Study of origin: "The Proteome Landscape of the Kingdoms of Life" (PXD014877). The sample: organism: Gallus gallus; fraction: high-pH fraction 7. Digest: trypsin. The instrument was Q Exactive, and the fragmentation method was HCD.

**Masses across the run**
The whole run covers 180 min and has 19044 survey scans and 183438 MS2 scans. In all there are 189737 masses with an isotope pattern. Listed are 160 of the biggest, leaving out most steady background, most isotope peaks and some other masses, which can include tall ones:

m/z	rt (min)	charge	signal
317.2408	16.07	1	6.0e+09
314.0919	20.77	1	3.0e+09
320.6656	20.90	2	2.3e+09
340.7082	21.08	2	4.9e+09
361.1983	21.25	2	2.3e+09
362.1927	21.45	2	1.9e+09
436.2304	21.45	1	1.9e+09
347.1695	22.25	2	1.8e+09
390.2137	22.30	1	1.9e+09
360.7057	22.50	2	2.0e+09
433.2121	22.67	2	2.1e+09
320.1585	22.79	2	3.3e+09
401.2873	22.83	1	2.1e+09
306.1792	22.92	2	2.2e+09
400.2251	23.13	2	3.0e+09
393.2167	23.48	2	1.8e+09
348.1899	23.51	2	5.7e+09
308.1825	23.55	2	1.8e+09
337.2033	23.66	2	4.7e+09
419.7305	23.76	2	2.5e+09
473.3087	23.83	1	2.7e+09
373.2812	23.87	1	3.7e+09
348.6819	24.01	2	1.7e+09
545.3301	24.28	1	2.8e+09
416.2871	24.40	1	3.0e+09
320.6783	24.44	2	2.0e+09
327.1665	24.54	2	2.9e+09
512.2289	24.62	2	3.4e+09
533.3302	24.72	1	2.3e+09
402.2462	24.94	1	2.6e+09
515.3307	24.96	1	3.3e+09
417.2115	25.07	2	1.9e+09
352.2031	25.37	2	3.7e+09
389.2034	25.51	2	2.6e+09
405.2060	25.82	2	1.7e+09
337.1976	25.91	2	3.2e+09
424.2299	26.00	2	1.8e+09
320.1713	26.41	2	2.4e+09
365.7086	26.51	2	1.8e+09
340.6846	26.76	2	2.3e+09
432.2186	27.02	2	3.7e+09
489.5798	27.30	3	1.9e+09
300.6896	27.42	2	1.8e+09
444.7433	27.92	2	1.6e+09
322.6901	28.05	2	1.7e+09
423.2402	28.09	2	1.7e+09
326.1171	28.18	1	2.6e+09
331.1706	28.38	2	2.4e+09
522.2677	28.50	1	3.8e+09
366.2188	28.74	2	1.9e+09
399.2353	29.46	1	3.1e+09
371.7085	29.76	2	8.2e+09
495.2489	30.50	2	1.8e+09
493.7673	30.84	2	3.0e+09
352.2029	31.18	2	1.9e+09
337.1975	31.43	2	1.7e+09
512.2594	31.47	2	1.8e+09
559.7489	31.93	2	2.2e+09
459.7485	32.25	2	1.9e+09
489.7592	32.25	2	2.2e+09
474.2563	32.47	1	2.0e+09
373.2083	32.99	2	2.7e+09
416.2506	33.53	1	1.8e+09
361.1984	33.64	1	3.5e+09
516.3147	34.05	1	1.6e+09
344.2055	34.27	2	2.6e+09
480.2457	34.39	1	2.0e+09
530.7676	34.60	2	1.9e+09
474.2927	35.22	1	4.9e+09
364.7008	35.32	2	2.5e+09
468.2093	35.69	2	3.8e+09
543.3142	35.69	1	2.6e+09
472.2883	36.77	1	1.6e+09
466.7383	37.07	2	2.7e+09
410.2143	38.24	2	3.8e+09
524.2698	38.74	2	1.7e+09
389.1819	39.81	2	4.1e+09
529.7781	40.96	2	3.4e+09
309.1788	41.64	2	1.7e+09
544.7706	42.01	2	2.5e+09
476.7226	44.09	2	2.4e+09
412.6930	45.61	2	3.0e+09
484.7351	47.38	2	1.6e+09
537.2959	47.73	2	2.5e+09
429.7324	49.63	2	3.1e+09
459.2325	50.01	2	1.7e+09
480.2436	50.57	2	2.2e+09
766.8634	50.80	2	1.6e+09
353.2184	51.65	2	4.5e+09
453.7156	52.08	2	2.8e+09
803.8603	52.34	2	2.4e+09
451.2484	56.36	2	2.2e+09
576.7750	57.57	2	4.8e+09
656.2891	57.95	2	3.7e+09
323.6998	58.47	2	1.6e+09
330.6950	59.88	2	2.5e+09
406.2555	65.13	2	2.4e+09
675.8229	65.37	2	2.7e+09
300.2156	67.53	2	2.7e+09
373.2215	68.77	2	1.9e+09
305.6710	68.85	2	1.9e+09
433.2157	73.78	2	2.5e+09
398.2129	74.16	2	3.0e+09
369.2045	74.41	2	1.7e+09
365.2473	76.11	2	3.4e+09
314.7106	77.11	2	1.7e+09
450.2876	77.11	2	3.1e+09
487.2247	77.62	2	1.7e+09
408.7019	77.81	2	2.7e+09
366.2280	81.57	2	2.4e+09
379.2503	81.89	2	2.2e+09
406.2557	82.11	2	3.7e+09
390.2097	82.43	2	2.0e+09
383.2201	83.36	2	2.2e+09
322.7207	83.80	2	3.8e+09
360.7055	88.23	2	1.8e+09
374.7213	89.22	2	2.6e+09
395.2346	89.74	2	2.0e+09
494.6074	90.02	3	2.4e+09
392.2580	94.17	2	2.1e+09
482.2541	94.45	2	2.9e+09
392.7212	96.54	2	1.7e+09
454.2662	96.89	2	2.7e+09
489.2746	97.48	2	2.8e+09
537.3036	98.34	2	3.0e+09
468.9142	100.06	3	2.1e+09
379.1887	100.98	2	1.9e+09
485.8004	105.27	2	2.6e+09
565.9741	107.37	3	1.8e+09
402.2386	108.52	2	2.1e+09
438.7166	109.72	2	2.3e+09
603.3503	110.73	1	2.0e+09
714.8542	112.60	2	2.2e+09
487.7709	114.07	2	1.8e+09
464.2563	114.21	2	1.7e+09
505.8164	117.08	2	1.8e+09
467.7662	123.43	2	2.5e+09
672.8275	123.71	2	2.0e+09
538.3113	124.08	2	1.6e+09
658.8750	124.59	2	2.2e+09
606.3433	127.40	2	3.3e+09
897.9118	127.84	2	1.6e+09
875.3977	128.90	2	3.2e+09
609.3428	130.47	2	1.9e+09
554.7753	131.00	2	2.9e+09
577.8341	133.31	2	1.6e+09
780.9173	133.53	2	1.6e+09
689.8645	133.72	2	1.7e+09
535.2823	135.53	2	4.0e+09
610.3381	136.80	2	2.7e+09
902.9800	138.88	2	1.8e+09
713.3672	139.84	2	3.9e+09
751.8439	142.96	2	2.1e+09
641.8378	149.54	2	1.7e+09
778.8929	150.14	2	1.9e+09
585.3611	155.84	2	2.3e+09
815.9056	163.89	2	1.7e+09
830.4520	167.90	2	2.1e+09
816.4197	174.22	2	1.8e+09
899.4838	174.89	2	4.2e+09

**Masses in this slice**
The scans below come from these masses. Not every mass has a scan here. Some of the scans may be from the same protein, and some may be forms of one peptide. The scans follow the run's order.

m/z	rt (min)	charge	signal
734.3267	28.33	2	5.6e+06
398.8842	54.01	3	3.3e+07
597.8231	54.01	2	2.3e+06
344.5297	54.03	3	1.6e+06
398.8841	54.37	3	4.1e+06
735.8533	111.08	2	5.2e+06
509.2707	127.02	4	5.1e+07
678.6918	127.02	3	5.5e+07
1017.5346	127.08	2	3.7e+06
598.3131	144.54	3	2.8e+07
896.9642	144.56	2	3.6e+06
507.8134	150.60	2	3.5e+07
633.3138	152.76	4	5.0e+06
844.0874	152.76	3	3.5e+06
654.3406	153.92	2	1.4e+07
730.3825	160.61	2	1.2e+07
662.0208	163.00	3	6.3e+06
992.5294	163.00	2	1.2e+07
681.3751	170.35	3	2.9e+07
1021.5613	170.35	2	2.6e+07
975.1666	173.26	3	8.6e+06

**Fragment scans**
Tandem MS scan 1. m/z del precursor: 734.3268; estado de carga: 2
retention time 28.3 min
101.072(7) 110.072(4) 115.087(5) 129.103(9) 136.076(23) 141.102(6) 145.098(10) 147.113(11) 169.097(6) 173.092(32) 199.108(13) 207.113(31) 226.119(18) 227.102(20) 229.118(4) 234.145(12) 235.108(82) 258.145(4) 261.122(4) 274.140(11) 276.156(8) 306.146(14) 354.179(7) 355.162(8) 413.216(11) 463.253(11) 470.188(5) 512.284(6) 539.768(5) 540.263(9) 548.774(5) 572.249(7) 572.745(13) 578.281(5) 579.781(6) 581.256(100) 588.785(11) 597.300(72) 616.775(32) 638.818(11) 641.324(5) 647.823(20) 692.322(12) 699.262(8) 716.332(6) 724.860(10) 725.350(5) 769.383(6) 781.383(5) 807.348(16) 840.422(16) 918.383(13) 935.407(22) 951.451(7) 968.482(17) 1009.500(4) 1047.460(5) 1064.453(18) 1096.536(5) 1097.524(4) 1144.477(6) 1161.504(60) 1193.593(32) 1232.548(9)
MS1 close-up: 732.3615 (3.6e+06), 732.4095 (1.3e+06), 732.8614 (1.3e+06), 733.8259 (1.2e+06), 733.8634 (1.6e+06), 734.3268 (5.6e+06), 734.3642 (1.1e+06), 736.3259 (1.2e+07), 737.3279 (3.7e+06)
Rank 1: YAAPEQDNDTQSK selected as M+1
Chance of being right: 0.99
Close rivals: -
From: WD repeat domain 36 (WDR36, A0A8V0YDD9)
Peak labels: 147.113 (y1) | 234.145 (y2) | 463.253 (y4) | 578.281 (y5) | 692.322 (y6) | 807.348 (y7) | 935.407 (y8) | 1064.453 (y9) | 1161.504 (y10) | 581.256 (y10²⁺) | 1232.548 (y11) | 616.775 (y11²⁺) | 235.108 (b2) | 306.146 (b3) | 129.103 (y1-H2O) | 918.383 (y8-NH3) | 1144.477 (y10-NH3) | 572.249 (y10-H2O²⁺) | 572.745 (y10-NH3²⁺) | 207.113 (a2) | 141.102 (internal AP-CO) | 169.097 (internal AP) | 199.108 (internal PE-CO) | 227.102 (internal PE) | 355.162 (internal PEQ) | 470.188 (internal PEQD) | 699.262 (internal PEQDND) | 101.072 (imm Q) | 136.076 (imm Y)

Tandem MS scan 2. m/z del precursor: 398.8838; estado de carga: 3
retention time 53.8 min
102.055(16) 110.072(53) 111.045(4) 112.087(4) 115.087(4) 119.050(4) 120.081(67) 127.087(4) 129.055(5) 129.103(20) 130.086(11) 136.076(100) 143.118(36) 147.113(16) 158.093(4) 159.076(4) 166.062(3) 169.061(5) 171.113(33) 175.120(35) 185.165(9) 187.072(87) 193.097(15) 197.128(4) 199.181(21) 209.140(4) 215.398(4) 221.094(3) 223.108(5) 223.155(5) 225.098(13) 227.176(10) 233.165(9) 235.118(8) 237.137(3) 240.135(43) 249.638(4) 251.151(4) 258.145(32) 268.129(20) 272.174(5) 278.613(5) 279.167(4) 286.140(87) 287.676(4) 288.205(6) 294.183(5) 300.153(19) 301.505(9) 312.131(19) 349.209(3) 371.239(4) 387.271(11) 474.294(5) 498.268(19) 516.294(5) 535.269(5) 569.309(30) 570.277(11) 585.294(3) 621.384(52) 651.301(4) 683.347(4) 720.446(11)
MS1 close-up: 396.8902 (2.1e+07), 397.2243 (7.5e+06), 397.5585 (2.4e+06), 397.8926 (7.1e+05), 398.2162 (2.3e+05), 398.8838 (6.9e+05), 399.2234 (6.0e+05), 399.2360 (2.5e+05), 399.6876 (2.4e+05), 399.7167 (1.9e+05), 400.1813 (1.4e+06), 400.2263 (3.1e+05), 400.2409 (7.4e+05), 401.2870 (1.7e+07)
Rank 1: YSSHVPHVLR
Chance of being right: 0.99
Close rivals: -
From: WD repeat domain 36 (WDR36, A0A8V0YDD9)
Peak labels: 175.120 (y1) | 288.205 (y2) | 387.271 (y3) | 621.384 (y5) | 720.446 (y6) | 516.294 (y9²⁺) | 158.093 (y1-NH3) | 223.108 (a2) | 312.131 (internal SSH) | 110.072 (imm H) | 112.087 (imm R-NH3) | 136.076 (imm Y)

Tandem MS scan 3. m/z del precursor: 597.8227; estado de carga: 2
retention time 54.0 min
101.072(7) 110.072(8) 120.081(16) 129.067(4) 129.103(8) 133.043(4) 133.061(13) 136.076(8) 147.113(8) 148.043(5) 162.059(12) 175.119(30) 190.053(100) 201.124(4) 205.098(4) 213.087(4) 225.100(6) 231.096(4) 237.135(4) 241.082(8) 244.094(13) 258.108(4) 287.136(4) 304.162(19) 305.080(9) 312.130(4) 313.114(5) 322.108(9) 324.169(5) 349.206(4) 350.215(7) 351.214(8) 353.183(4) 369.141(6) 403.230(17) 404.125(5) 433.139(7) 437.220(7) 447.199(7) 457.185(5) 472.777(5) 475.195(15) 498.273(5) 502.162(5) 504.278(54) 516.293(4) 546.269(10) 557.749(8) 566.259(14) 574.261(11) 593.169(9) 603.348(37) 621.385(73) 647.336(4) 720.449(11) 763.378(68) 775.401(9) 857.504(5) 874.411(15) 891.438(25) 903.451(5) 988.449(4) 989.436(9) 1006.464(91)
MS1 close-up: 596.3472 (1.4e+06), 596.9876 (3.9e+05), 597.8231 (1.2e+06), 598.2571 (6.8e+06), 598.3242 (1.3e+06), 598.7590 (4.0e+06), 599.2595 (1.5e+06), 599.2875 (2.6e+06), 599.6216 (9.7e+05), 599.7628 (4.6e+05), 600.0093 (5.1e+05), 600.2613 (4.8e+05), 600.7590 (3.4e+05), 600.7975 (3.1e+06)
The same neutral mass as scan 2, in a different charge state and at about the same time. Recurring here: that scan's y1, y5, y6 and y9²⁺.
Rank 1: YSSHVPHVLR
Chance of being right: 0.99
Close rivals: -
From: WD repeat domain 36 (WDR36, A0A8V0YDD9)
Peak labels: 175.119 (y1) | 621.385 (y5) | 720.449 (y6) | 857.504 (y7) | 472.777 (y8²⁺) | 516.293 (y9²⁺) | 475.195 (b4) | 574.261 (b5) | 457.185 (b4-H2O) | 447.199 (a4) | 546.269 (a5) | 110.072 (imm H) | 136.076 (imm Y)

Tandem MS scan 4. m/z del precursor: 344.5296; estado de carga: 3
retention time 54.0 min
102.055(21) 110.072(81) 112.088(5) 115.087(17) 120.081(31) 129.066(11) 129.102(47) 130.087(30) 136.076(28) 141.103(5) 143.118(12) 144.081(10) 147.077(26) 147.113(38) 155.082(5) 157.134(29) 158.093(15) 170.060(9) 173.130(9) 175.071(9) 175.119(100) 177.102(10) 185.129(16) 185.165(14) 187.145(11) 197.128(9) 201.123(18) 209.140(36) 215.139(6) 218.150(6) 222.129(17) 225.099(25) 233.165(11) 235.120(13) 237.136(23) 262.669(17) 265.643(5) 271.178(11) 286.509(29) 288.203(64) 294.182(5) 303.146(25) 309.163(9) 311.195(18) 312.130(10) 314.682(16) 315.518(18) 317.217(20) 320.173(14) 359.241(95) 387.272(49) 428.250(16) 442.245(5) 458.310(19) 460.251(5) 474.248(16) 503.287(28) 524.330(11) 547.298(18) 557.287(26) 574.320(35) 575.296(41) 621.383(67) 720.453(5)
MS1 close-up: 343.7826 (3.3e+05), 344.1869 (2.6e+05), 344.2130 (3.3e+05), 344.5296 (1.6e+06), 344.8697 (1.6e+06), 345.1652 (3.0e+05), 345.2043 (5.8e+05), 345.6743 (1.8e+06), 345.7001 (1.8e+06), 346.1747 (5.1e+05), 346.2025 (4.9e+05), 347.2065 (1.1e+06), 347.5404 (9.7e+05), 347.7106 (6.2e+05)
Against scan 2, the neutral mass is about 163.06 Da lighter. The two peak together, so the shorter may have broken off the longer in the ion source. The peaks in common include scan 2's y1, y2, y3, y5 and y6.
Rank 1: SSHVPHVLR
Chance of being right: 0.99
Close rivals: -
From: WD repeat domain 36 (WDR36, A0A8V0YDD9)
Peak labels: 175.119 (y1) | 288.203 (y2) | 387.272 (y3) | 524.330 (y4) | 262.669 (y4²⁺) | 621.383 (y5) | 311.195 (y5²⁺) | 720.453 (y6) | 286.509 (y7³⁺) | 315.518 (y8³⁺) | 175.071 (b2) | 312.130 (b3) | 158.093 (y1-NH3) | 271.178 (y2-NH3) | 147.077 (a2) | 110.072 (imm H) | 112.088 (imm R-NH3)

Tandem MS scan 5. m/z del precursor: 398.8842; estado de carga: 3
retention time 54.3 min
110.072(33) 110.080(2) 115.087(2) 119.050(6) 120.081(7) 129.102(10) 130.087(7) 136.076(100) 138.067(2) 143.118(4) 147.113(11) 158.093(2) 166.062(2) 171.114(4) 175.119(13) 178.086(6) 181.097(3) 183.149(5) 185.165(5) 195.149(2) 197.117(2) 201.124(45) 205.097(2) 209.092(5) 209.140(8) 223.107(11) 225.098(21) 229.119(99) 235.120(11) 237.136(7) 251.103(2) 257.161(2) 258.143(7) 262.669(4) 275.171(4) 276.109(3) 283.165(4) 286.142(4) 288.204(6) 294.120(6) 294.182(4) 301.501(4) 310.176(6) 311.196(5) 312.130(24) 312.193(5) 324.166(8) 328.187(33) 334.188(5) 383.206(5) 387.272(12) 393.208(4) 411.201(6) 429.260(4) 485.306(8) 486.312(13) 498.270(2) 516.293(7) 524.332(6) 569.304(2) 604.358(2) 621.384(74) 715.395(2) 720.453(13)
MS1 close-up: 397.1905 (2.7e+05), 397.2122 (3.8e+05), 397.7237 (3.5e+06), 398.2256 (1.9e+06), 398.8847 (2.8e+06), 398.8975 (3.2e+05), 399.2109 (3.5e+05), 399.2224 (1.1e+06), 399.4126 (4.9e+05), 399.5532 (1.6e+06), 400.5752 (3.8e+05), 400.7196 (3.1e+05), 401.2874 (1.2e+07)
Same neutral mass as scan 3, in a different charge state and at about the same time. Recurring here: scan 3's y1, y5, y6 and y9²⁺.
Rank 1: YSSHVPHVLR
Chance of being right: 0.99
Close rivals: -
From: WD repeat domain 36 (WDR36, A0A8V0YDD9)
Peak labels: 175.119 (y1) | 288.204 (y2) | 387.272 (y3) | 524.332 (y4) | 262.669 (y4²⁺) | 621.384 (y5) | 311.196 (y5²⁺) | 720.453 (y6) | 429.260 (y7²⁺) | 516.293 (y9²⁺) | 251.103 (b2) | 158.093 (y1-NH3) | 604.358 (y5-NH3) | 223.107 (a2) | 393.208 (p-NH3³⁺) | 209.140 (internal HV-CO) | 225.098 (internal SH) | 235.120 (internal PH) | 237.136 (internal HV) | 294.120 (internal SSH-H2O) | 312.130 (internal SSH) | 324.166 (internal SHV) | 334.188 (internal HVP) | 411.201 (internal SSHV) | 110.072 (imm H) | 136.076 (imm Y)

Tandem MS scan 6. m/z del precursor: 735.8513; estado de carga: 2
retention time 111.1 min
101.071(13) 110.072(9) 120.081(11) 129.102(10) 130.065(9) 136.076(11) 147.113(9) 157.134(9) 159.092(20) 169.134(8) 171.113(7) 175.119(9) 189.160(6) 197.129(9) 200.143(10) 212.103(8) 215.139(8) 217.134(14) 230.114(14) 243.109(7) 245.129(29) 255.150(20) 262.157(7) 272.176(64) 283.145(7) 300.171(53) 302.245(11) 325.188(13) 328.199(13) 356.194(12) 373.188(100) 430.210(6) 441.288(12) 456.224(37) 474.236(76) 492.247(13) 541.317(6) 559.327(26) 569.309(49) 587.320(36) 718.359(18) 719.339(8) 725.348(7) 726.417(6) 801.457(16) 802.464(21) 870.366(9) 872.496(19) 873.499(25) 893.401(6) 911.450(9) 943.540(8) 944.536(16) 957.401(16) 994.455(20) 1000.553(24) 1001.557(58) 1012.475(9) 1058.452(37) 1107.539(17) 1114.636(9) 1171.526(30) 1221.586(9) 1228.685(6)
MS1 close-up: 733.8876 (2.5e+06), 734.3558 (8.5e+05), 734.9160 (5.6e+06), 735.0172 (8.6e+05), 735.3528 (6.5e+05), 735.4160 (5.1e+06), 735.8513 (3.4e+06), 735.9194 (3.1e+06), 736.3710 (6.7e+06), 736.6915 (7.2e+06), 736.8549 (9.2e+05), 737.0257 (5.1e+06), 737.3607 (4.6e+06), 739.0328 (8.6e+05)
Rank 1: WLITSSM(+15.99)DC(+57.02)TIK
Chance of being right: 0.90
Close rivals: -
From: WD repeat domain 36 (WDR36, A0A8V0YDD9)
Peak labels: 147.113 (y1) | 870.366 (y7) | 957.401 (y8) | 1058.452 (y9) | 1171.526 (y10) | 300.171 (b2) | 129.102 (y1-H2O) | 719.339 (y6-CH4SO) | 893.401 (y8-CH4SO) | 994.455 (y9-CH4SO) | 1107.539 (y10-CH4SO) | 272.176 (a2) | 159.092 (imm W)
Further peaks fit a co-eluting peptide: LGAGGLGAAGSIQAAVR (2+), giving 171.113 (b2) | 175.119 (y1) | 356.194 (b5) | 801.457 (y8) | 872.496 (y9) | 1000.553 (y11)

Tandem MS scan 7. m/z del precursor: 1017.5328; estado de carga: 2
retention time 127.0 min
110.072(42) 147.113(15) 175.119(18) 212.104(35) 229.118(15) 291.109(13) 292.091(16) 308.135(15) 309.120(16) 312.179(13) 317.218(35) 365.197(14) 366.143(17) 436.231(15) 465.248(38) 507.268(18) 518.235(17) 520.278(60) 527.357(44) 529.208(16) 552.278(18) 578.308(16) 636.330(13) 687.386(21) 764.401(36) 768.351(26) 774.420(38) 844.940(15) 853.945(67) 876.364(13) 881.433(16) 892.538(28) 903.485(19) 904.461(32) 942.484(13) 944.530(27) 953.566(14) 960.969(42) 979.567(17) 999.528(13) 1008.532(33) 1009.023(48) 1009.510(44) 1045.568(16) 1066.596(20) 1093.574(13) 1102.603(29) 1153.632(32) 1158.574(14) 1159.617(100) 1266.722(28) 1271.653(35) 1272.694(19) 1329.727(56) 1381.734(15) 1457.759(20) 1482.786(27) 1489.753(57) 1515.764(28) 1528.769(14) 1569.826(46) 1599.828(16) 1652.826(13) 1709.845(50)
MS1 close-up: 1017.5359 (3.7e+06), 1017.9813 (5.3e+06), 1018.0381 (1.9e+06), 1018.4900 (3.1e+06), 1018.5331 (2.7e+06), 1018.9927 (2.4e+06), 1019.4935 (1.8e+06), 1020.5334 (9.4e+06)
Rank 1: DLVHSTDLSSSPSGILLHR
Chance of being right: 0.99
Close rivals: -
From: WD repeat domain 36 (WDR36, A0A8V0YDD9)
Peak labels: 175.119 (y1) | 312.179 (y2) | 892.538 (y8) | 979.567 (y9) | 1066.596 (y10) | 1153.632 (y11) | 1266.722 (y12) | 1381.734 (y13) | 1482.786 (y14) | 1569.826 (y15) | 853.945 (y16²⁺) | 903.485 (y17²⁺) | 229.118 (b2) | 465.248 (b4) | 552.278 (b5) | 768.351 (b7) | 881.433 (b8) | 844.940 (y16-H2O²⁺) | 1008.532 (p-H2O²⁺) | 1009.023 (p-NH3²⁺) | 110.072 (imm H)
Further peaks fit a co-eluting peptide: NPNGYC(+57.02)GLGGTGISC(+57.02)PIGIK (2+), giving 147.113 (y1) | 212.104 (b2) | 317.218 (y3) | 527.357 (y5) | 687.386 (y6) | 774.420 (y7) | 876.364 (b8) | 1045.568 (y10) | 1159.617 (y12) | 1272.694 (y13) | 1329.727 (y14) | 1489.753 (y15)

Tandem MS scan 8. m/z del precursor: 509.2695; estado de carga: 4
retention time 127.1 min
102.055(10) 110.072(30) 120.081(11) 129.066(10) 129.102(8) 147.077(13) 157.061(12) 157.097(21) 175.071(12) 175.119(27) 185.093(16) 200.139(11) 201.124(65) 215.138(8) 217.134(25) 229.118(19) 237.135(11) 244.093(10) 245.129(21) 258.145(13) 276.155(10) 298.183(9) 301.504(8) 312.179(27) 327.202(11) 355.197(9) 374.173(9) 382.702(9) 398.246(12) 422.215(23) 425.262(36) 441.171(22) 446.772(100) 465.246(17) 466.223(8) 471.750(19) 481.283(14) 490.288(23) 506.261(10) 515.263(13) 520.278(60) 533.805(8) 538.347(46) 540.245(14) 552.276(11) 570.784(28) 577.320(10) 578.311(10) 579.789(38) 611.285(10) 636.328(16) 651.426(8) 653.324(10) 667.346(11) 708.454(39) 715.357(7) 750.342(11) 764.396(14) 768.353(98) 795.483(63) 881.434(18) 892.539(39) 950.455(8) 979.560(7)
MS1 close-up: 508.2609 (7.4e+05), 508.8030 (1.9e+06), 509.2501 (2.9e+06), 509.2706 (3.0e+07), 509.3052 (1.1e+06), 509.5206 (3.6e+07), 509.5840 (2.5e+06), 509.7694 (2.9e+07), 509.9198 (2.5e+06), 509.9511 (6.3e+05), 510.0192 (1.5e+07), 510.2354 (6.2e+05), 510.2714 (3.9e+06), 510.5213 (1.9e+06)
The same neutral mass as scan 7, in a different charge state and at about the same time. The peaks in common include scan 7's b4, b5, b7, b8, y1, y2, y8 and y9.
Rank 1: DLVHSTDLSSSPSGILLHR
Chance of being right: 0.99
Close rivals: -
From: WD repeat domain 36 (WDR36, A0A8V0YDD9)
Peak labels: 175.119 (y1) | 312.179 (y2) | 425.262 (y3) | 538.347 (y4) | 651.426 (y5) | 708.454 (y6) | 795.483 (y7) | 398.246 (y7²⁺) | 892.539 (y8) | 446.772 (y8²⁺) | 298.183 (y8³⁺) | 979.560 (y9) | 490.288 (y9²⁺) | 533.805 (y10²⁺) | 577.320 (y11²⁺) | 229.118 (b2) | 465.246 (b4) | 552.276 (b5) | 653.324 (b6) | 768.353 (b7) | 881.434 (b8) | 481.283 (y9-H2O²⁺) | 750.342 (b7-H2O) | 950.455 (b9-H2O) | 611.285 (b12-H2O²⁺) | 201.124 (a2) | 147.077 (internal SS-CO) | 157.061 (internal SS-H2O) | 157.097 (internal SP-CO) | 175.071 (internal SS) | 185.093 (internal SP) | 237.135 (internal VH) | 258.145 (internal SGI) | 355.197 (internal PSGI) | 441.171 (internal HSTD) | 110.072 (imm H)

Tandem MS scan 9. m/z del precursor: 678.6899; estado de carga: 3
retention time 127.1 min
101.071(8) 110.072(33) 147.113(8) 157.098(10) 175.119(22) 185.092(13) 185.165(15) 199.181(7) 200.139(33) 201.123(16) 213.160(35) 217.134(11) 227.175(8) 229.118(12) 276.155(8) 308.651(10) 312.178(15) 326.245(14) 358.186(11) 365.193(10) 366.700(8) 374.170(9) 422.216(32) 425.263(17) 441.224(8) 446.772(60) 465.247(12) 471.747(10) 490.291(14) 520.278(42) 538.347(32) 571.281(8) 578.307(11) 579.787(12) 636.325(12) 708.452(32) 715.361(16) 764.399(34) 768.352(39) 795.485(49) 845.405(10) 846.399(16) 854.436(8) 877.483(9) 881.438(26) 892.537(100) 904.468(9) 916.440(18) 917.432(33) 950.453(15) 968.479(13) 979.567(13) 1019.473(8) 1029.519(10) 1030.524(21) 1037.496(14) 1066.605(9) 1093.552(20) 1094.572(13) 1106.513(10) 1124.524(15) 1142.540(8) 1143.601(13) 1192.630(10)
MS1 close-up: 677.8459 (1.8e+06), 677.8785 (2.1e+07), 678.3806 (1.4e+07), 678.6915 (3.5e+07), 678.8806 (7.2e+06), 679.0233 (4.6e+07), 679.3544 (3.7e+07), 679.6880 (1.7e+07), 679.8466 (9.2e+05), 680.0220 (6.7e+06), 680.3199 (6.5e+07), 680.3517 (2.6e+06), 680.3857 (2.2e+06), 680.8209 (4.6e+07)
The same neutral mass as scan 8, in a different charge state and at about the same time. The peaks in common include scan 8's y3, y4, y6, y7, y8, y8²⁺, y9 and y9²⁺.
Rank 1: DLVHSTDLSSSPSGILLHR
Chance of being right: 0.99
Close rivals: -
From: WD repeat domain 36 (WDR36, A0A8V0YDD9)
Peak labels: 175.119 (y1) | 312.178 (y2) | 425.263 (y3) | 538.347 (y4) | 708.452 (y6) | 795.485 (y7) | 892.537 (y8) | 446.772 (y8²⁺) | 979.567 (y9) | 490.291 (y9²⁺) | 1066.605 (y10) | 229.118 (b2) | 465.247 (b4) | 768.352 (b7) | 881.438 (b8) | 441.224 (b8²⁺) | 968.479 (b9) | 1142.540 (b11) | 950.453 (b9-H2O) | 1037.496 (b10-H2O) | 1124.524 (b11-H2O) | 201.123 (a2) | 157.098 (internal SP-CO) | 185.092 (internal SP) | 185.165 (internal LV-CO) | 199.181 (internal IL-CO) | 213.160 (internal LV) | 227.175 (internal IL) | 110.072 (imm H)
Further peaks fit a co-eluting peptide: NIHAAAHQVSELPFPFEK (3+), giving 147.113 (y1) | 276.155 (y2) | 365.193 (b3) | 520.278 (y4) | 578.307 (b6) | 715.361 (b7) | 764.399 (y6) | 877.483 (y7) | 1029.519 (b10) | 1093.552 (y9) | 1192.630 (y10)

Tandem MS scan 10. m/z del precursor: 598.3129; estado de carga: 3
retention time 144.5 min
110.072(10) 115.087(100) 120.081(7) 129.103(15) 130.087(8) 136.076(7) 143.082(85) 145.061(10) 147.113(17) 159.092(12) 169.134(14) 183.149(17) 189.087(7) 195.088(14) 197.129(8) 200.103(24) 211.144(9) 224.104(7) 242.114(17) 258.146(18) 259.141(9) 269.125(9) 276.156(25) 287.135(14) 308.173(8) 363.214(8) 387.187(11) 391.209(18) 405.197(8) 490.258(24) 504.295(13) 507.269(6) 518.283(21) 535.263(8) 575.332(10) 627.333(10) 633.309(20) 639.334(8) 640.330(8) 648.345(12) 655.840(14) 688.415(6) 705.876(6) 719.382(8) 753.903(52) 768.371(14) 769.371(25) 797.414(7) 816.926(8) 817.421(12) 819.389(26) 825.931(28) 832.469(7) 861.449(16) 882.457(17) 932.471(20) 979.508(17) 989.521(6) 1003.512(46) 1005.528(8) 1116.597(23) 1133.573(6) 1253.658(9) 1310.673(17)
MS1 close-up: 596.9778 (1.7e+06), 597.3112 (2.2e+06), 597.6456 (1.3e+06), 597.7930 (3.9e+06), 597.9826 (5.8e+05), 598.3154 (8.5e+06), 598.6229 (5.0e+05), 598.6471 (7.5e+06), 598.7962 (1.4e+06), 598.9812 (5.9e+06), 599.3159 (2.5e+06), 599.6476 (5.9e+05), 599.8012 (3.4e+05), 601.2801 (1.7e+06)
Rank 1: AAGSPVGHIALWDLEEK
Chance of being right: 0.99
Close rivals: -
From: WD repeat domain 36 (WDR36, A0A8V0YDD9)
Peak labels: 147.113 (y1) | 276.156 (y2) | 405.197 (y3) | 518.283 (y4) | 633.309 (y5) | 819.389 (y6) | 932.471 (y7) | 1003.512 (y8) | 1116.597 (y9) | 1253.658 (y10) | 627.333 (y10²⁺) | 1310.673 (y11) | 655.840 (y11²⁺) | 753.903 (y13²⁺) | 797.414 (y14²⁺) | 825.931 (y15²⁺) | 143.082 (b2) | 200.103 (b3) | 287.135 (b4) | 861.449 (b10) | 129.103 (y1-H2O) | 130.087 (y1-NH3) | 258.146 (y2-H2O) | 387.187 (y3-H2O) | 816.926 (y15-H2O²⁺) | 817.421 (y15-NH3²⁺) | 269.125 (b4-H2O) | 115.087 (a2) | 259.141 (a4) | 145.061 (internal GS) | 169.134 (internal PV-CO) | 195.088 (internal GH) | 197.129 (internal PV) | 224.104 (internal GSP-H2O) | 242.114 (internal GSP) | 308.173 (internal GHI) | 391.209 (internal PVGH) | 504.295 (internal PVGHI) | 575.332 (internal PVGHIA) | 110.072 (imm H) | 159.092 (imm W)

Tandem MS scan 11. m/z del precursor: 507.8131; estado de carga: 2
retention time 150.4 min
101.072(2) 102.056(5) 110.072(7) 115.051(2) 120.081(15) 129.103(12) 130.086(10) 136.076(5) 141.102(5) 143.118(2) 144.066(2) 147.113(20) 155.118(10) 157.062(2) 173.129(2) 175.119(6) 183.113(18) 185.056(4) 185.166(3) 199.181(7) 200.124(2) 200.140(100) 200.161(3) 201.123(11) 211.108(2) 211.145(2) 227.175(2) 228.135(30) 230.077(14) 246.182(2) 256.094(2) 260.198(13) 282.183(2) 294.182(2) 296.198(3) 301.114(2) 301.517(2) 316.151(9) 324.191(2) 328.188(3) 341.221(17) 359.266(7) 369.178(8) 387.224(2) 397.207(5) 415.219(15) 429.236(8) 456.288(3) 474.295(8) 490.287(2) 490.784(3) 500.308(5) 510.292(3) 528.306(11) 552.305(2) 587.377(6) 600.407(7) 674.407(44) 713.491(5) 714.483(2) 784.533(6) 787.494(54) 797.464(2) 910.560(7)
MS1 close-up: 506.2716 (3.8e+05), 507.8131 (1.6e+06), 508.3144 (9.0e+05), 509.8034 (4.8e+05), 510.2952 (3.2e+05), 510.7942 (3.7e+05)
Rank 1: NLLSLDVIK
Chance of being right: 0.99
Close rivals: -
From: WD repeat domain 36 (WDR36, A0A8V0YDD9)
Peak labels: 147.113 (y1) | 260.198 (y2) | 359.266 (y3) | 474.295 (y4) | 587.377 (y5) | 674.407 (y6) | 787.494 (y7) | 228.135 (b2) | 341.221 (b3) | 129.103 (y1-H2O) | 130.086 (y1-NH3) | 456.288 (y4-H2O) | 211.108 (b2-NH3) | 324.191 (b3-NH3) | 200.140 (a2) | 173.129 (internal LS-CO) | 183.113 (internal LS-H2O) | 199.181 (internal LL-CO) | 201.123 (internal LS) | 227.175 (internal LL) | 316.151 (internal SLD) | 328.188 (internal LDV) | 415.219 (internal SLDV) | 429.236 (internal LSLD)

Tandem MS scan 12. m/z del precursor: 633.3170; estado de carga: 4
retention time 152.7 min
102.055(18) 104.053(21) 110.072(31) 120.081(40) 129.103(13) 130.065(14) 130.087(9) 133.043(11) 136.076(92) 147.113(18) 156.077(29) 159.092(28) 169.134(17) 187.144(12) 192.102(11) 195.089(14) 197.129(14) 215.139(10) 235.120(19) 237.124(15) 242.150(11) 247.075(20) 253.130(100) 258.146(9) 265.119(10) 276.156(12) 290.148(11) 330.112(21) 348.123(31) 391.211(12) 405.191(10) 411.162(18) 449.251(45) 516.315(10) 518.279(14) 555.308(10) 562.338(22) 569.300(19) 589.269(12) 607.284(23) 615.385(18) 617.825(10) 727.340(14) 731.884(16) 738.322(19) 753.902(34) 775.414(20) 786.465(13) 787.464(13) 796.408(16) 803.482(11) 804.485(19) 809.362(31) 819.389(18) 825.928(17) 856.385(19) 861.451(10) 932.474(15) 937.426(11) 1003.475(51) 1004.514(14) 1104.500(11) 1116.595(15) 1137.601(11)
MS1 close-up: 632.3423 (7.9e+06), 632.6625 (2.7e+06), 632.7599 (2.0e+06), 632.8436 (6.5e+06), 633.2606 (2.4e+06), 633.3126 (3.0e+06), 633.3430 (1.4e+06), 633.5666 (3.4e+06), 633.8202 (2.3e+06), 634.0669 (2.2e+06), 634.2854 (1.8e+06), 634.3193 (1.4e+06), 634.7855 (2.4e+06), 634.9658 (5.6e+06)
Against scan 10, the neutral mass is about 737.32 Da heavier. Shared peaks include that scan's y1, y2, y4, y6, y7, y9, y13²⁺ and y15²⁺. Moved by the same mass: scan 10's b3 to 937.426 (b10 here).
Rank 1: TDGHPVMAAGSPVGHIALWDLEEK
Chance of being right: 0.99
Close rivals: -
From: WD repeat domain 36 (WDR36, A0A8V0YDD9)
Peak labels: 147.113 (y1) | 276.156 (y2) | 518.279 (y4) | 819.389 (y6) | 932.474 (y7) | 1116.595 (y9) | 753.902 (y13²⁺) | 825.928 (y15²⁺) | 861.451 (y16²⁺) | 411.162 (b4) | 607.284 (b6) | 738.322 (b7) | 809.362 (b8) | 937.426 (b10) | 129.103 (y1-H2O) | 130.087 (y1-NH3) | 258.146 (y2-H2O) | 589.269 (b6-H2O) | 391.211 (internal GHPV) | 102.055 (imm E) | 104.053 (imm M) | 110.072 (imm H) | 159.092 (imm W)

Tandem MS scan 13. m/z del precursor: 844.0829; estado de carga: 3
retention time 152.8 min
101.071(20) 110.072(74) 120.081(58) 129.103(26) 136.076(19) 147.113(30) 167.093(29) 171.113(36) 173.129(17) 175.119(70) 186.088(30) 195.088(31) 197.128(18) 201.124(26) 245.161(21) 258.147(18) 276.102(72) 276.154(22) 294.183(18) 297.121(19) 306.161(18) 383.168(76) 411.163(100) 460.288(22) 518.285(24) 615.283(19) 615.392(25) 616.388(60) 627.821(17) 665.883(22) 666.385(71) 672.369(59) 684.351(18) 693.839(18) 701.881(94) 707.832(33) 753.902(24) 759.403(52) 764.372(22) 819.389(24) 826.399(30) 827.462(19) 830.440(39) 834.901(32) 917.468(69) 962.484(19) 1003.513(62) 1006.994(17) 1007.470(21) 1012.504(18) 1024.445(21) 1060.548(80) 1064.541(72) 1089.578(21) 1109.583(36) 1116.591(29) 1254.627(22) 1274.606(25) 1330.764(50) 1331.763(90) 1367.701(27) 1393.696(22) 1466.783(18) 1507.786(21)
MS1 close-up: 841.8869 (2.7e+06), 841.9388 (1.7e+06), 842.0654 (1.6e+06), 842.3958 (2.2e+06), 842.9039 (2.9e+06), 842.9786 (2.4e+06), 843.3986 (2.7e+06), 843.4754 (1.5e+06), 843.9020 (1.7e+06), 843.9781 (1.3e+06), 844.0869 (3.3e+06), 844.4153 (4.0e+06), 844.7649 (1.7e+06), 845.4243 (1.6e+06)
The same neutral mass as scan 12, in a different charge state and at about the same time. The peaks in common include scan 12's b4, y1, y2, y4, y6, y9 and y13²⁺.
Rank 1: TDGHPVMAAGSPVGHIALWDLEEK
Chance of being right: 0.90
Close rivals: -
From: WD repeat domain 36 (WDR36, A0A8V0YDD9)
Peak labels: 147.113 (y1) | 276.154 (y2) | 518.285 (y4) | 819.389 (y6) | 1003.513 (y8) | 1116.591 (y9) | 753.902 (y13²⁺) | 962.484 (y18²⁺) | 1060.548 (y20²⁺) | 411.163 (b4) | 1024.445 (b11) | 707.832 (b15²⁺) | 764.372 (b16²⁺) | 1006.994 (b20²⁺) | 129.103 (y1-H2O) | 258.147 (y2-H2O) | 383.168 (a4) | 110.072 (imm H)

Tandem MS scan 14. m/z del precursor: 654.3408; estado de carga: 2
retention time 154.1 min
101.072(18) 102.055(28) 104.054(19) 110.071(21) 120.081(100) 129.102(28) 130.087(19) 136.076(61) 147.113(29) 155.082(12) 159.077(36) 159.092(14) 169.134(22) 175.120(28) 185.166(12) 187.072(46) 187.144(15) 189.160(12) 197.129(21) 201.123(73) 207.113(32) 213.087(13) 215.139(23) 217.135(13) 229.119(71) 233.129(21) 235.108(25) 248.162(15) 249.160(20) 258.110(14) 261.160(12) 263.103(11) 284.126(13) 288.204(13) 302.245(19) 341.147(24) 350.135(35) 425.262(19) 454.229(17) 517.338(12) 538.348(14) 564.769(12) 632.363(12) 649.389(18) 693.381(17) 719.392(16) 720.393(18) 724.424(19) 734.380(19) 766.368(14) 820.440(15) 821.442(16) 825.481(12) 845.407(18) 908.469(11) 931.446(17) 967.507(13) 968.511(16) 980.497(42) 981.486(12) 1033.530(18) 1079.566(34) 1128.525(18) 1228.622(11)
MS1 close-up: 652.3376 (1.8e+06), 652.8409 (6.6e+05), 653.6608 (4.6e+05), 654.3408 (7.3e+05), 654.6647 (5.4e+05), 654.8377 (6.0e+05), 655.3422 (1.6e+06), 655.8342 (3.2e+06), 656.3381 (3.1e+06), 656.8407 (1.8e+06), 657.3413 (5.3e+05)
Rank 1: (-17.03)-QLEETWIHLR
Chance of being right: 0.90
Close rivals: -
From: WD repeat domain 36 (WDR36, A0A8V0YDD9)
Peak labels: 175.120 (y1) | 288.204 (y2) | 425.262 (y3) | 538.348 (y4) | 724.424 (y5) | 825.481 (y6) | 207.113 (b2-H2O) | 197.129 (a2) | 101.072 (imm Q) | 102.055 (imm E) | 110.071 (imm H) | 159.092 (imm W)

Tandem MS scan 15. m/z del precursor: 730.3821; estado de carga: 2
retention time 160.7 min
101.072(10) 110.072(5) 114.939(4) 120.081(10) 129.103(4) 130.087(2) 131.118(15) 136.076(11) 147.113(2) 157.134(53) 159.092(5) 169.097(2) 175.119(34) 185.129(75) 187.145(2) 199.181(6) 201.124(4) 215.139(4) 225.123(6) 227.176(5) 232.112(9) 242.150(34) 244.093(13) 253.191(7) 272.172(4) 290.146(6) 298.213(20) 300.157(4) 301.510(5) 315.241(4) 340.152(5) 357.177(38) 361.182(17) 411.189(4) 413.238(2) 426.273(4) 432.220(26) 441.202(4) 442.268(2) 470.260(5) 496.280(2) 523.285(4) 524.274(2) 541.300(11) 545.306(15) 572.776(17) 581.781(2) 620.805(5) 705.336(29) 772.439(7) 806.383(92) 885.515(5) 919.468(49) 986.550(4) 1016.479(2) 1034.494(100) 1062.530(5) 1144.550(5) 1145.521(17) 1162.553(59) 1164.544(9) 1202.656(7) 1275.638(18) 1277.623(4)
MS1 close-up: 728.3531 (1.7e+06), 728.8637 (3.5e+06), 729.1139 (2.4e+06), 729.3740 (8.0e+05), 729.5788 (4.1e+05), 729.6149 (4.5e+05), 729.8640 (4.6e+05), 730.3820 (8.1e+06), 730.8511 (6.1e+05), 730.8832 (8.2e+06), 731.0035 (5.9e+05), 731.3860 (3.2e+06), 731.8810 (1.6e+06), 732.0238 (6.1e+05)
Rank 1: ALLQDITC(+57.02)LAADR
Chance of being right: 0.99
Close rivals: -
From: WD repeat domain 36 (WDR36, A0A8V0YDD9)
Peak labels: 175.119 (y1) | 290.146 (y2) | 361.182 (y3) | 432.220 (y4) | 545.306 (y5) | 705.336 (y6) | 806.383 (y7) | 919.468 (y8) | 1034.494 (y9) | 1162.553 (y10) | 581.781 (y10²⁺) | 1275.638 (y11) | 185.129 (b2) | 298.213 (b3) | 426.273 (b4) | 541.300 (b5) | 1016.479 (y9-H2O) | 1144.550 (y10-H2O) | 1145.521 (y10-NH3) | 572.776 (y10-H2O²⁺) | 523.285 (b5-H2O) | 524.274 (b5-NH3) | 157.134 (a2) | 187.145 (internal IT-CO) | 199.181 (internal LL-CO) | 215.139 (internal IT) | 227.176 (internal LL) | 242.150 (internal LQ) | 244.093 (internal QD) | 357.177 (internal LQD) | 470.260 (internal LLQD) | 101.072 (imm Q)

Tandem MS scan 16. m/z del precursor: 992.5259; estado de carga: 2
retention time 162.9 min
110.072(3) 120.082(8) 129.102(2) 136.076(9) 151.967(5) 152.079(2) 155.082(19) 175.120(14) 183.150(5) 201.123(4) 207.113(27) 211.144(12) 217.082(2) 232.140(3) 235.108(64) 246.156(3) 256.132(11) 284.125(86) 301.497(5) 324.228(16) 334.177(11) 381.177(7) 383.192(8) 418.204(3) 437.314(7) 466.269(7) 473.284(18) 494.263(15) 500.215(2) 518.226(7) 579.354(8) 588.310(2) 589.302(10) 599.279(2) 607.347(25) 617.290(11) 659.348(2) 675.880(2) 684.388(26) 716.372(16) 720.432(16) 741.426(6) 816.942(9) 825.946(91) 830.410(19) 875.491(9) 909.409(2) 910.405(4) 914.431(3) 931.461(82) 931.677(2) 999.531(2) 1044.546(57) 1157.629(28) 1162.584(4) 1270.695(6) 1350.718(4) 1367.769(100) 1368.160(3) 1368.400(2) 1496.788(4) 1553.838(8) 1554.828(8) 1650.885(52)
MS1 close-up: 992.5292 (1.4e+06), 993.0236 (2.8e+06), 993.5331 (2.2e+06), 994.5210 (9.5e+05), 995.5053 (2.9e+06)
Rank 1: SFVPGEPLLITNGADNAIR
Chance of being right: 0.99
Close rivals: -
From: WD repeat domain 36 (WDR36, A0A8V0YDD9)
Peak labels: 175.120 (y1) | 473.284 (y4) | 588.310 (y5) | 659.348 (y6) | 716.372 (y7) | 830.410 (y8) | 931.461 (y9) | 1044.546 (y10) | 1157.629 (y11) | 1367.769 (y13) | 684.388 (y13²⁺) | 1553.838 (y15) | 1650.885 (y16) | 825.946 (y16²⁺) | 235.108 (b2) | 334.177 (b3) | 617.290 (b6) | 914.431 (y9-NH3) | 675.880 (y13-NH3²⁺) | 816.942 (y16-H2O²⁺) | 599.279 (b6-H2O) | 207.113 (a2) | 589.302 (a6) | 155.082 (internal PG) | 183.150 (internal PL-CO) | 211.144 (internal PL) | 284.125 (internal PGE) | 324.228 (internal PLL) | 381.177 (internal PGEP) | 383.192 (internal VPGE) | 437.314 (internal PLLI) | 494.263 (internal PGEPL) | 607.347 (internal PGEPLL) | 120.082 (imm F) | 1554.828 (y15 M+1)

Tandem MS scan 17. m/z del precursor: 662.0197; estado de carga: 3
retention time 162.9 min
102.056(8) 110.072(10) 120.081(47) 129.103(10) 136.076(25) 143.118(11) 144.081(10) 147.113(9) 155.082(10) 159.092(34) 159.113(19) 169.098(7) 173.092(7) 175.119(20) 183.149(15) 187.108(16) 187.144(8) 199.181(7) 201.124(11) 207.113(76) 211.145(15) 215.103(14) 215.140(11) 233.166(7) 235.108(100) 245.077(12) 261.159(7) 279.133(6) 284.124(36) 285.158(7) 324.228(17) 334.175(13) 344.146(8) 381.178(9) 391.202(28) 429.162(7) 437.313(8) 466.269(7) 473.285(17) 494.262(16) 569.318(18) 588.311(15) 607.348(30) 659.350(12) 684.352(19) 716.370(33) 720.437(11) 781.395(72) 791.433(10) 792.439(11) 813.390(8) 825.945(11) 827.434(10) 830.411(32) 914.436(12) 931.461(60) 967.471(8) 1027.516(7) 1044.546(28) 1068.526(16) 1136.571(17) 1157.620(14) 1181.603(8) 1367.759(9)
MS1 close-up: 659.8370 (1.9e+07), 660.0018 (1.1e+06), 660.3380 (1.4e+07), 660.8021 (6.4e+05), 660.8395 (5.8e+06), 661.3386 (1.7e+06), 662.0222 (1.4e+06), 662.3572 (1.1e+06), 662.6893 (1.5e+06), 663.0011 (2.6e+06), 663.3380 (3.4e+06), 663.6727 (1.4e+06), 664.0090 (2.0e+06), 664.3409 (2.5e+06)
The same neutral mass as scan 16, in a different charge state and at about the same time. The peaks in common include scan 16's y6, y7, y8, y9, y10, y11, y13 and y16²⁺.
Rank 1: SFVPGEPLLITNGADNAIR
Chance of being right: 0.99
Close rivals: -
From: WD repeat domain 36 (WDR36, A0A8V0YDD9)
Peak labels: 175.119 (y1) | 473.285 (y4) | 588.311 (y5) | 659.350 (y6) | 716.370 (y7) | 830.411 (y8) | 931.461 (y9) | 1044.546 (y10) | 1157.620 (y11) | 1367.759 (y13) | 825.945 (y16²⁺) | 235.108 (b2) | 334.175 (b3) | 827.434 (b8) | 813.390 (y8-NH3) | 914.436 (y9-NH3) | 1027.516 (y10-NH3) | 207.113 (a2) | 155.082 (internal PG) | 183.149 (internal PL-CO) | 187.144 (internal IT-CO) | 211.145 (internal PL) | 215.140 (internal IT) | 284.124 (internal PGE) | 324.228 (internal PLL) | 381.178 (internal PGEP) | 437.313 (internal PLLI) | 494.262 (internal PGEPL) | 607.348 (internal PGEPLL) | 102.056 (imm E) | 120.081 (imm F)

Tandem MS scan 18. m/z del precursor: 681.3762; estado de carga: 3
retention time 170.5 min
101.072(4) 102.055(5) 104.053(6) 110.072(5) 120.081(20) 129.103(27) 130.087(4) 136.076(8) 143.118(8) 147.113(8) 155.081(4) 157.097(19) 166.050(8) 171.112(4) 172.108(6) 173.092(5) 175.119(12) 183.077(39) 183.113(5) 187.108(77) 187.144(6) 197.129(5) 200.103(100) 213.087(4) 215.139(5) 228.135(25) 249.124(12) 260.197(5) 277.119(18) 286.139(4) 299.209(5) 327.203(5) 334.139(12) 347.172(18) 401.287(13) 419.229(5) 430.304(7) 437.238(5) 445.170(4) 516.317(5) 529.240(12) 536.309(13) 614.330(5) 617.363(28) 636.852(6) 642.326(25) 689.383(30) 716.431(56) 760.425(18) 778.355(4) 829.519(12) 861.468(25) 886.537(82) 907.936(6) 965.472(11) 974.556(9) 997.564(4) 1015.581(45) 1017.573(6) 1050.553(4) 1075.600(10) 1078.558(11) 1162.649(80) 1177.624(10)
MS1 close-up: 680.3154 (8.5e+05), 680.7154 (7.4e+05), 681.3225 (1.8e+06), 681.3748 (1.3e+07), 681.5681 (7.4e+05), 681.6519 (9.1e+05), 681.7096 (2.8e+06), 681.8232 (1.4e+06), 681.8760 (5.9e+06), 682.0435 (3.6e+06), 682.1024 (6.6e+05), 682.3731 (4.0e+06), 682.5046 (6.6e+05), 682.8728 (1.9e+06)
Rank 1: GVAVDGLNQLTITAGSDGLIK
Chance of being right: 0.98
Close rivals: -
From: WD repeat domain 36 (WDR36, A0A8V0YDD9)
Peak labels: 147.113 (y1) | 260.197 (y2) | 187.144 (y3²⁺) | 430.304 (y4) | 689.383 (y7) | 760.425 (y8) | 861.468 (y9) | 974.556 (y10) | 1075.600 (y11) | 157.097 (b2) | 228.135 (b3) | 327.203 (b4) | 130.087 (y1-NH3) | 1050.553 (b11-H2O) | 129.103 (a2) | 299.209 (a4) | 101.072 (imm Q)

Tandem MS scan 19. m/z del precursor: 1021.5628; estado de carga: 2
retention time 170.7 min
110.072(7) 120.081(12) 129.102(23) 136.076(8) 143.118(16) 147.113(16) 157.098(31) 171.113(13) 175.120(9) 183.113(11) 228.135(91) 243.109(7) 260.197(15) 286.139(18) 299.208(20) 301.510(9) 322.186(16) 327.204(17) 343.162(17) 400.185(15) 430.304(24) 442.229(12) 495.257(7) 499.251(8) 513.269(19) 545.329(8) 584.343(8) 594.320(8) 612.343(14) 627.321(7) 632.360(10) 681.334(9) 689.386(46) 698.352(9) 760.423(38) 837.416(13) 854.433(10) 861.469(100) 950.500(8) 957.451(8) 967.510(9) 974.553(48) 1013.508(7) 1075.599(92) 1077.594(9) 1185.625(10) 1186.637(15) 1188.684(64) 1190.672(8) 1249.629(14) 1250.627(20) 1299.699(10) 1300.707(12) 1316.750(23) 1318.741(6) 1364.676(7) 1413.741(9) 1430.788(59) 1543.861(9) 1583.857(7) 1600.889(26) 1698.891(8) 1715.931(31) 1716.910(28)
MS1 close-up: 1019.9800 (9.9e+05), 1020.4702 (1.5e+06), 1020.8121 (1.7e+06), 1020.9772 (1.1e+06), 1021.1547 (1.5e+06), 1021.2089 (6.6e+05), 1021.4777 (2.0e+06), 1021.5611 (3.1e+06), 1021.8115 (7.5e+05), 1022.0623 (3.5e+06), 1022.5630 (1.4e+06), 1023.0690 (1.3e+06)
Same neutral mass as scan 18, in a different charge state and at about the same time. Shared peaks include that scan's y1, y2, y4, y7, y8, y9, y10 and y11.
Rank 1: GVAVDGLNQLTITAGSDGLIK
Chance of being right: 0.99
Close rivals: -
From: WD repeat domain 36 (WDR36, A0A8V0YDD9)
Peak labels: 147.113 (y1) | 260.197 (y2) | 430.304 (y4) | 545.329 (y5) | 632.360 (y6) | 689.386 (y7) | 760.423 (y8) | 861.469 (y9) | 974.553 (y10) | 1075.599 (y11) | 1188.684 (y12) | 1316.750 (y13) | 1430.788 (y14) | 1543.861 (y15) | 1600.889 (y16) | 1715.931 (y17) | 157.098 (b2) | 228.135 (b3) | 327.204 (b4) | 442.229 (b5) | 499.251 (b6) | 612.343 (b7) | 854.433 (b9) | 967.510 (b10) | 1299.699 (y13-NH3) | 1413.741 (y14-NH3) | 1583.857 (y16-NH3) | 1698.891 (y17-NH3) | 594.320 (b7-H2O) | 837.416 (b9-NH3) | 950.500 (b10-NH3) | 129.102 (a2) | 299.208 (a4) | 584.343 (a7) | 143.118 (internal VA-CO) | 171.113 (internal VA) | 243.109 (internal NQ) | 286.139 (internal AVD) | 343.162 (internal AVDG) | 400.185 (internal DGLN) | 1300.707 (y13-NH3 M+1)

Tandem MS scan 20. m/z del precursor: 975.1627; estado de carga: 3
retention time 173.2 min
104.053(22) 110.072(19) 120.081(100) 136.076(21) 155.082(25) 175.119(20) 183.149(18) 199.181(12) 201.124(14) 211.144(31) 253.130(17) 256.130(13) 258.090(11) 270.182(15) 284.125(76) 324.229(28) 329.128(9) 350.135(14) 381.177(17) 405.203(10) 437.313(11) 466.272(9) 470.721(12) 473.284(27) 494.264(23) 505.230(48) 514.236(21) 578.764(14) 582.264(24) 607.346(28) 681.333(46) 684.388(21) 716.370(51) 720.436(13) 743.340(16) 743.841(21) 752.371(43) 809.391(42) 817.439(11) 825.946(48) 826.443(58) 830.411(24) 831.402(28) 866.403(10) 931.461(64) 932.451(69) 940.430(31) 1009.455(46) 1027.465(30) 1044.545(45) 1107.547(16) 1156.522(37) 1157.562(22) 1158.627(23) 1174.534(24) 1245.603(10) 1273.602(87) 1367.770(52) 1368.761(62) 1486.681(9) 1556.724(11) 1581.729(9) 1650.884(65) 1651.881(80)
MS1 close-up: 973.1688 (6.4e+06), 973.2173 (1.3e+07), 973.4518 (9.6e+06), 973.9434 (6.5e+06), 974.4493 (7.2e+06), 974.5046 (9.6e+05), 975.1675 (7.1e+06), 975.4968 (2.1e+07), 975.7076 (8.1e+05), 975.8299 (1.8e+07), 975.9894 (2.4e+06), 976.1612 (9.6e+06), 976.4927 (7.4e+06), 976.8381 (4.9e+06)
Compared with scan 17, this peptide measures about 939.43 Da heavier. Recurring here: scan 17's y1, y4, y7, y8, y9, y10, y13 and y16²⁺. Moved by the same mass: that scan's b2 to 1174.534 (b12 here), b3 to 1273.602 (b13 here).
Rank 1: NAHSTAVAGMSFVPGEPLLITNGADNAIR
Chance of being right: 0.99
Close rivals: -
From: WD repeat domain 36 (WDR36, A0A8V0YDD9)
Peak labels: 175.119 (y1) | 473.284 (y4) | 716.370 (y7) | 830.411 (y8) | 931.461 (y9) | 1044.545 (y10) | 1367.770 (y13) | 684.388 (y13²⁺) | 1650.884 (y16) | 825.946 (y16²⁺) | 582.264 (b6) | 681.333 (b7) | 752.371 (b8) | 809.391 (b9) | 405.203 (b9²⁺) | 940.430 (b10) | 470.721 (b10²⁺) | 1027.465 (b11) | 514.236 (b11²⁺) | 1174.534 (b12) | 1273.602 (b13) | 1556.724 (b16) | 817.439 (y16-NH3²⁺) | 1009.455 (b11-H2O) | 505.230 (b11-H2O²⁺) | 1156.522 (b12-H2O) | 578.764 (b12-H2O²⁺) | 1245.603 (a13) | 155.082 (internal PG) | 183.149 (internal PL-CO) | 211.144 (internal PL) | 284.125 (internal PGE) | 324.229 (internal PLL) | 381.177 (internal PGEP) | 437.313 (internal PLLI) | 494.264 (internal PGEPL) | 607.346 (internal PGEPLL) | 104.053 (imm M) | 110.072 (imm H) | 120.081 (imm F) | 826.443 (y16²⁺ M+1) | 1651.881 (y16 M+1)

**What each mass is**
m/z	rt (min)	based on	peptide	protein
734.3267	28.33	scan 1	YAAPEQDNDTQSK selected as M+1	WDR36
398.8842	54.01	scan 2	YSSHVPHVLR	WDR36
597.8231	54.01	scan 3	YSSHVPHVLR	WDR36
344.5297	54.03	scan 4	SSHVPHVLR	WDR36
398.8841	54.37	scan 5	YSSHVPHVLR	WDR36
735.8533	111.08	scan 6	WLITSSM(+15.99)DC(+57.02)TIK	WDR36
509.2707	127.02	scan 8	DLVHSTDLSSSPSGILLHR	WDR36
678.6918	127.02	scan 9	DLVHSTDLSSSPSGILLHR	WDR36
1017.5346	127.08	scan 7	DLVHSTDLSSSPSGILLHR	WDR36
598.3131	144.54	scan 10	AAGSPVGHIALWDLEEK	WDR36
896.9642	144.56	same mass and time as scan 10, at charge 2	AAGSPVGHIALWDLEEK	WDR36
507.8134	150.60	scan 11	NLLSLDVIK	WDR36
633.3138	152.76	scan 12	TDGHPVMAAGSPVGHIALWDLEEK	WDR36
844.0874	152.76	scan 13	TDGHPVMAAGSPVGHIALWDLEEK	WDR36
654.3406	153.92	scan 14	(-17.03)-QLEETWIHLR	WDR36
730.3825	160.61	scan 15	ALLQDITC(+57.02)LAADR	WDR36
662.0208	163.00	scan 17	SFVPGEPLLITNGADNAIR	WDR36
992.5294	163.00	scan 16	SFVPGEPLLITNGADNAIR	WDR36
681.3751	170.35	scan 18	GVAVDGLNQLTITAGSDGLIK	WDR36
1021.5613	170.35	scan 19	GVAVDGLNQLTITAGSDGLIK	WDR36
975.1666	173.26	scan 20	NAHSTAVAGMSFVPGEPLLITNGADNAIR	WDR36

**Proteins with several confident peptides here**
- Scans 1, 2, 3, 4, 5, 6, 7, 8, 9, 10, 11, 12, 13, 14, 15, 16, 17, 18, 19 and 20: 13 peptides of WD repeat domain 36 (WDR36, A0A8V0YDD9). These scans cover residues 100-109, 143-155, 320-343, 351-379, 567-587, 595-613, 659-670, 786-794, 823-835 and 945-954 of its 972 residues.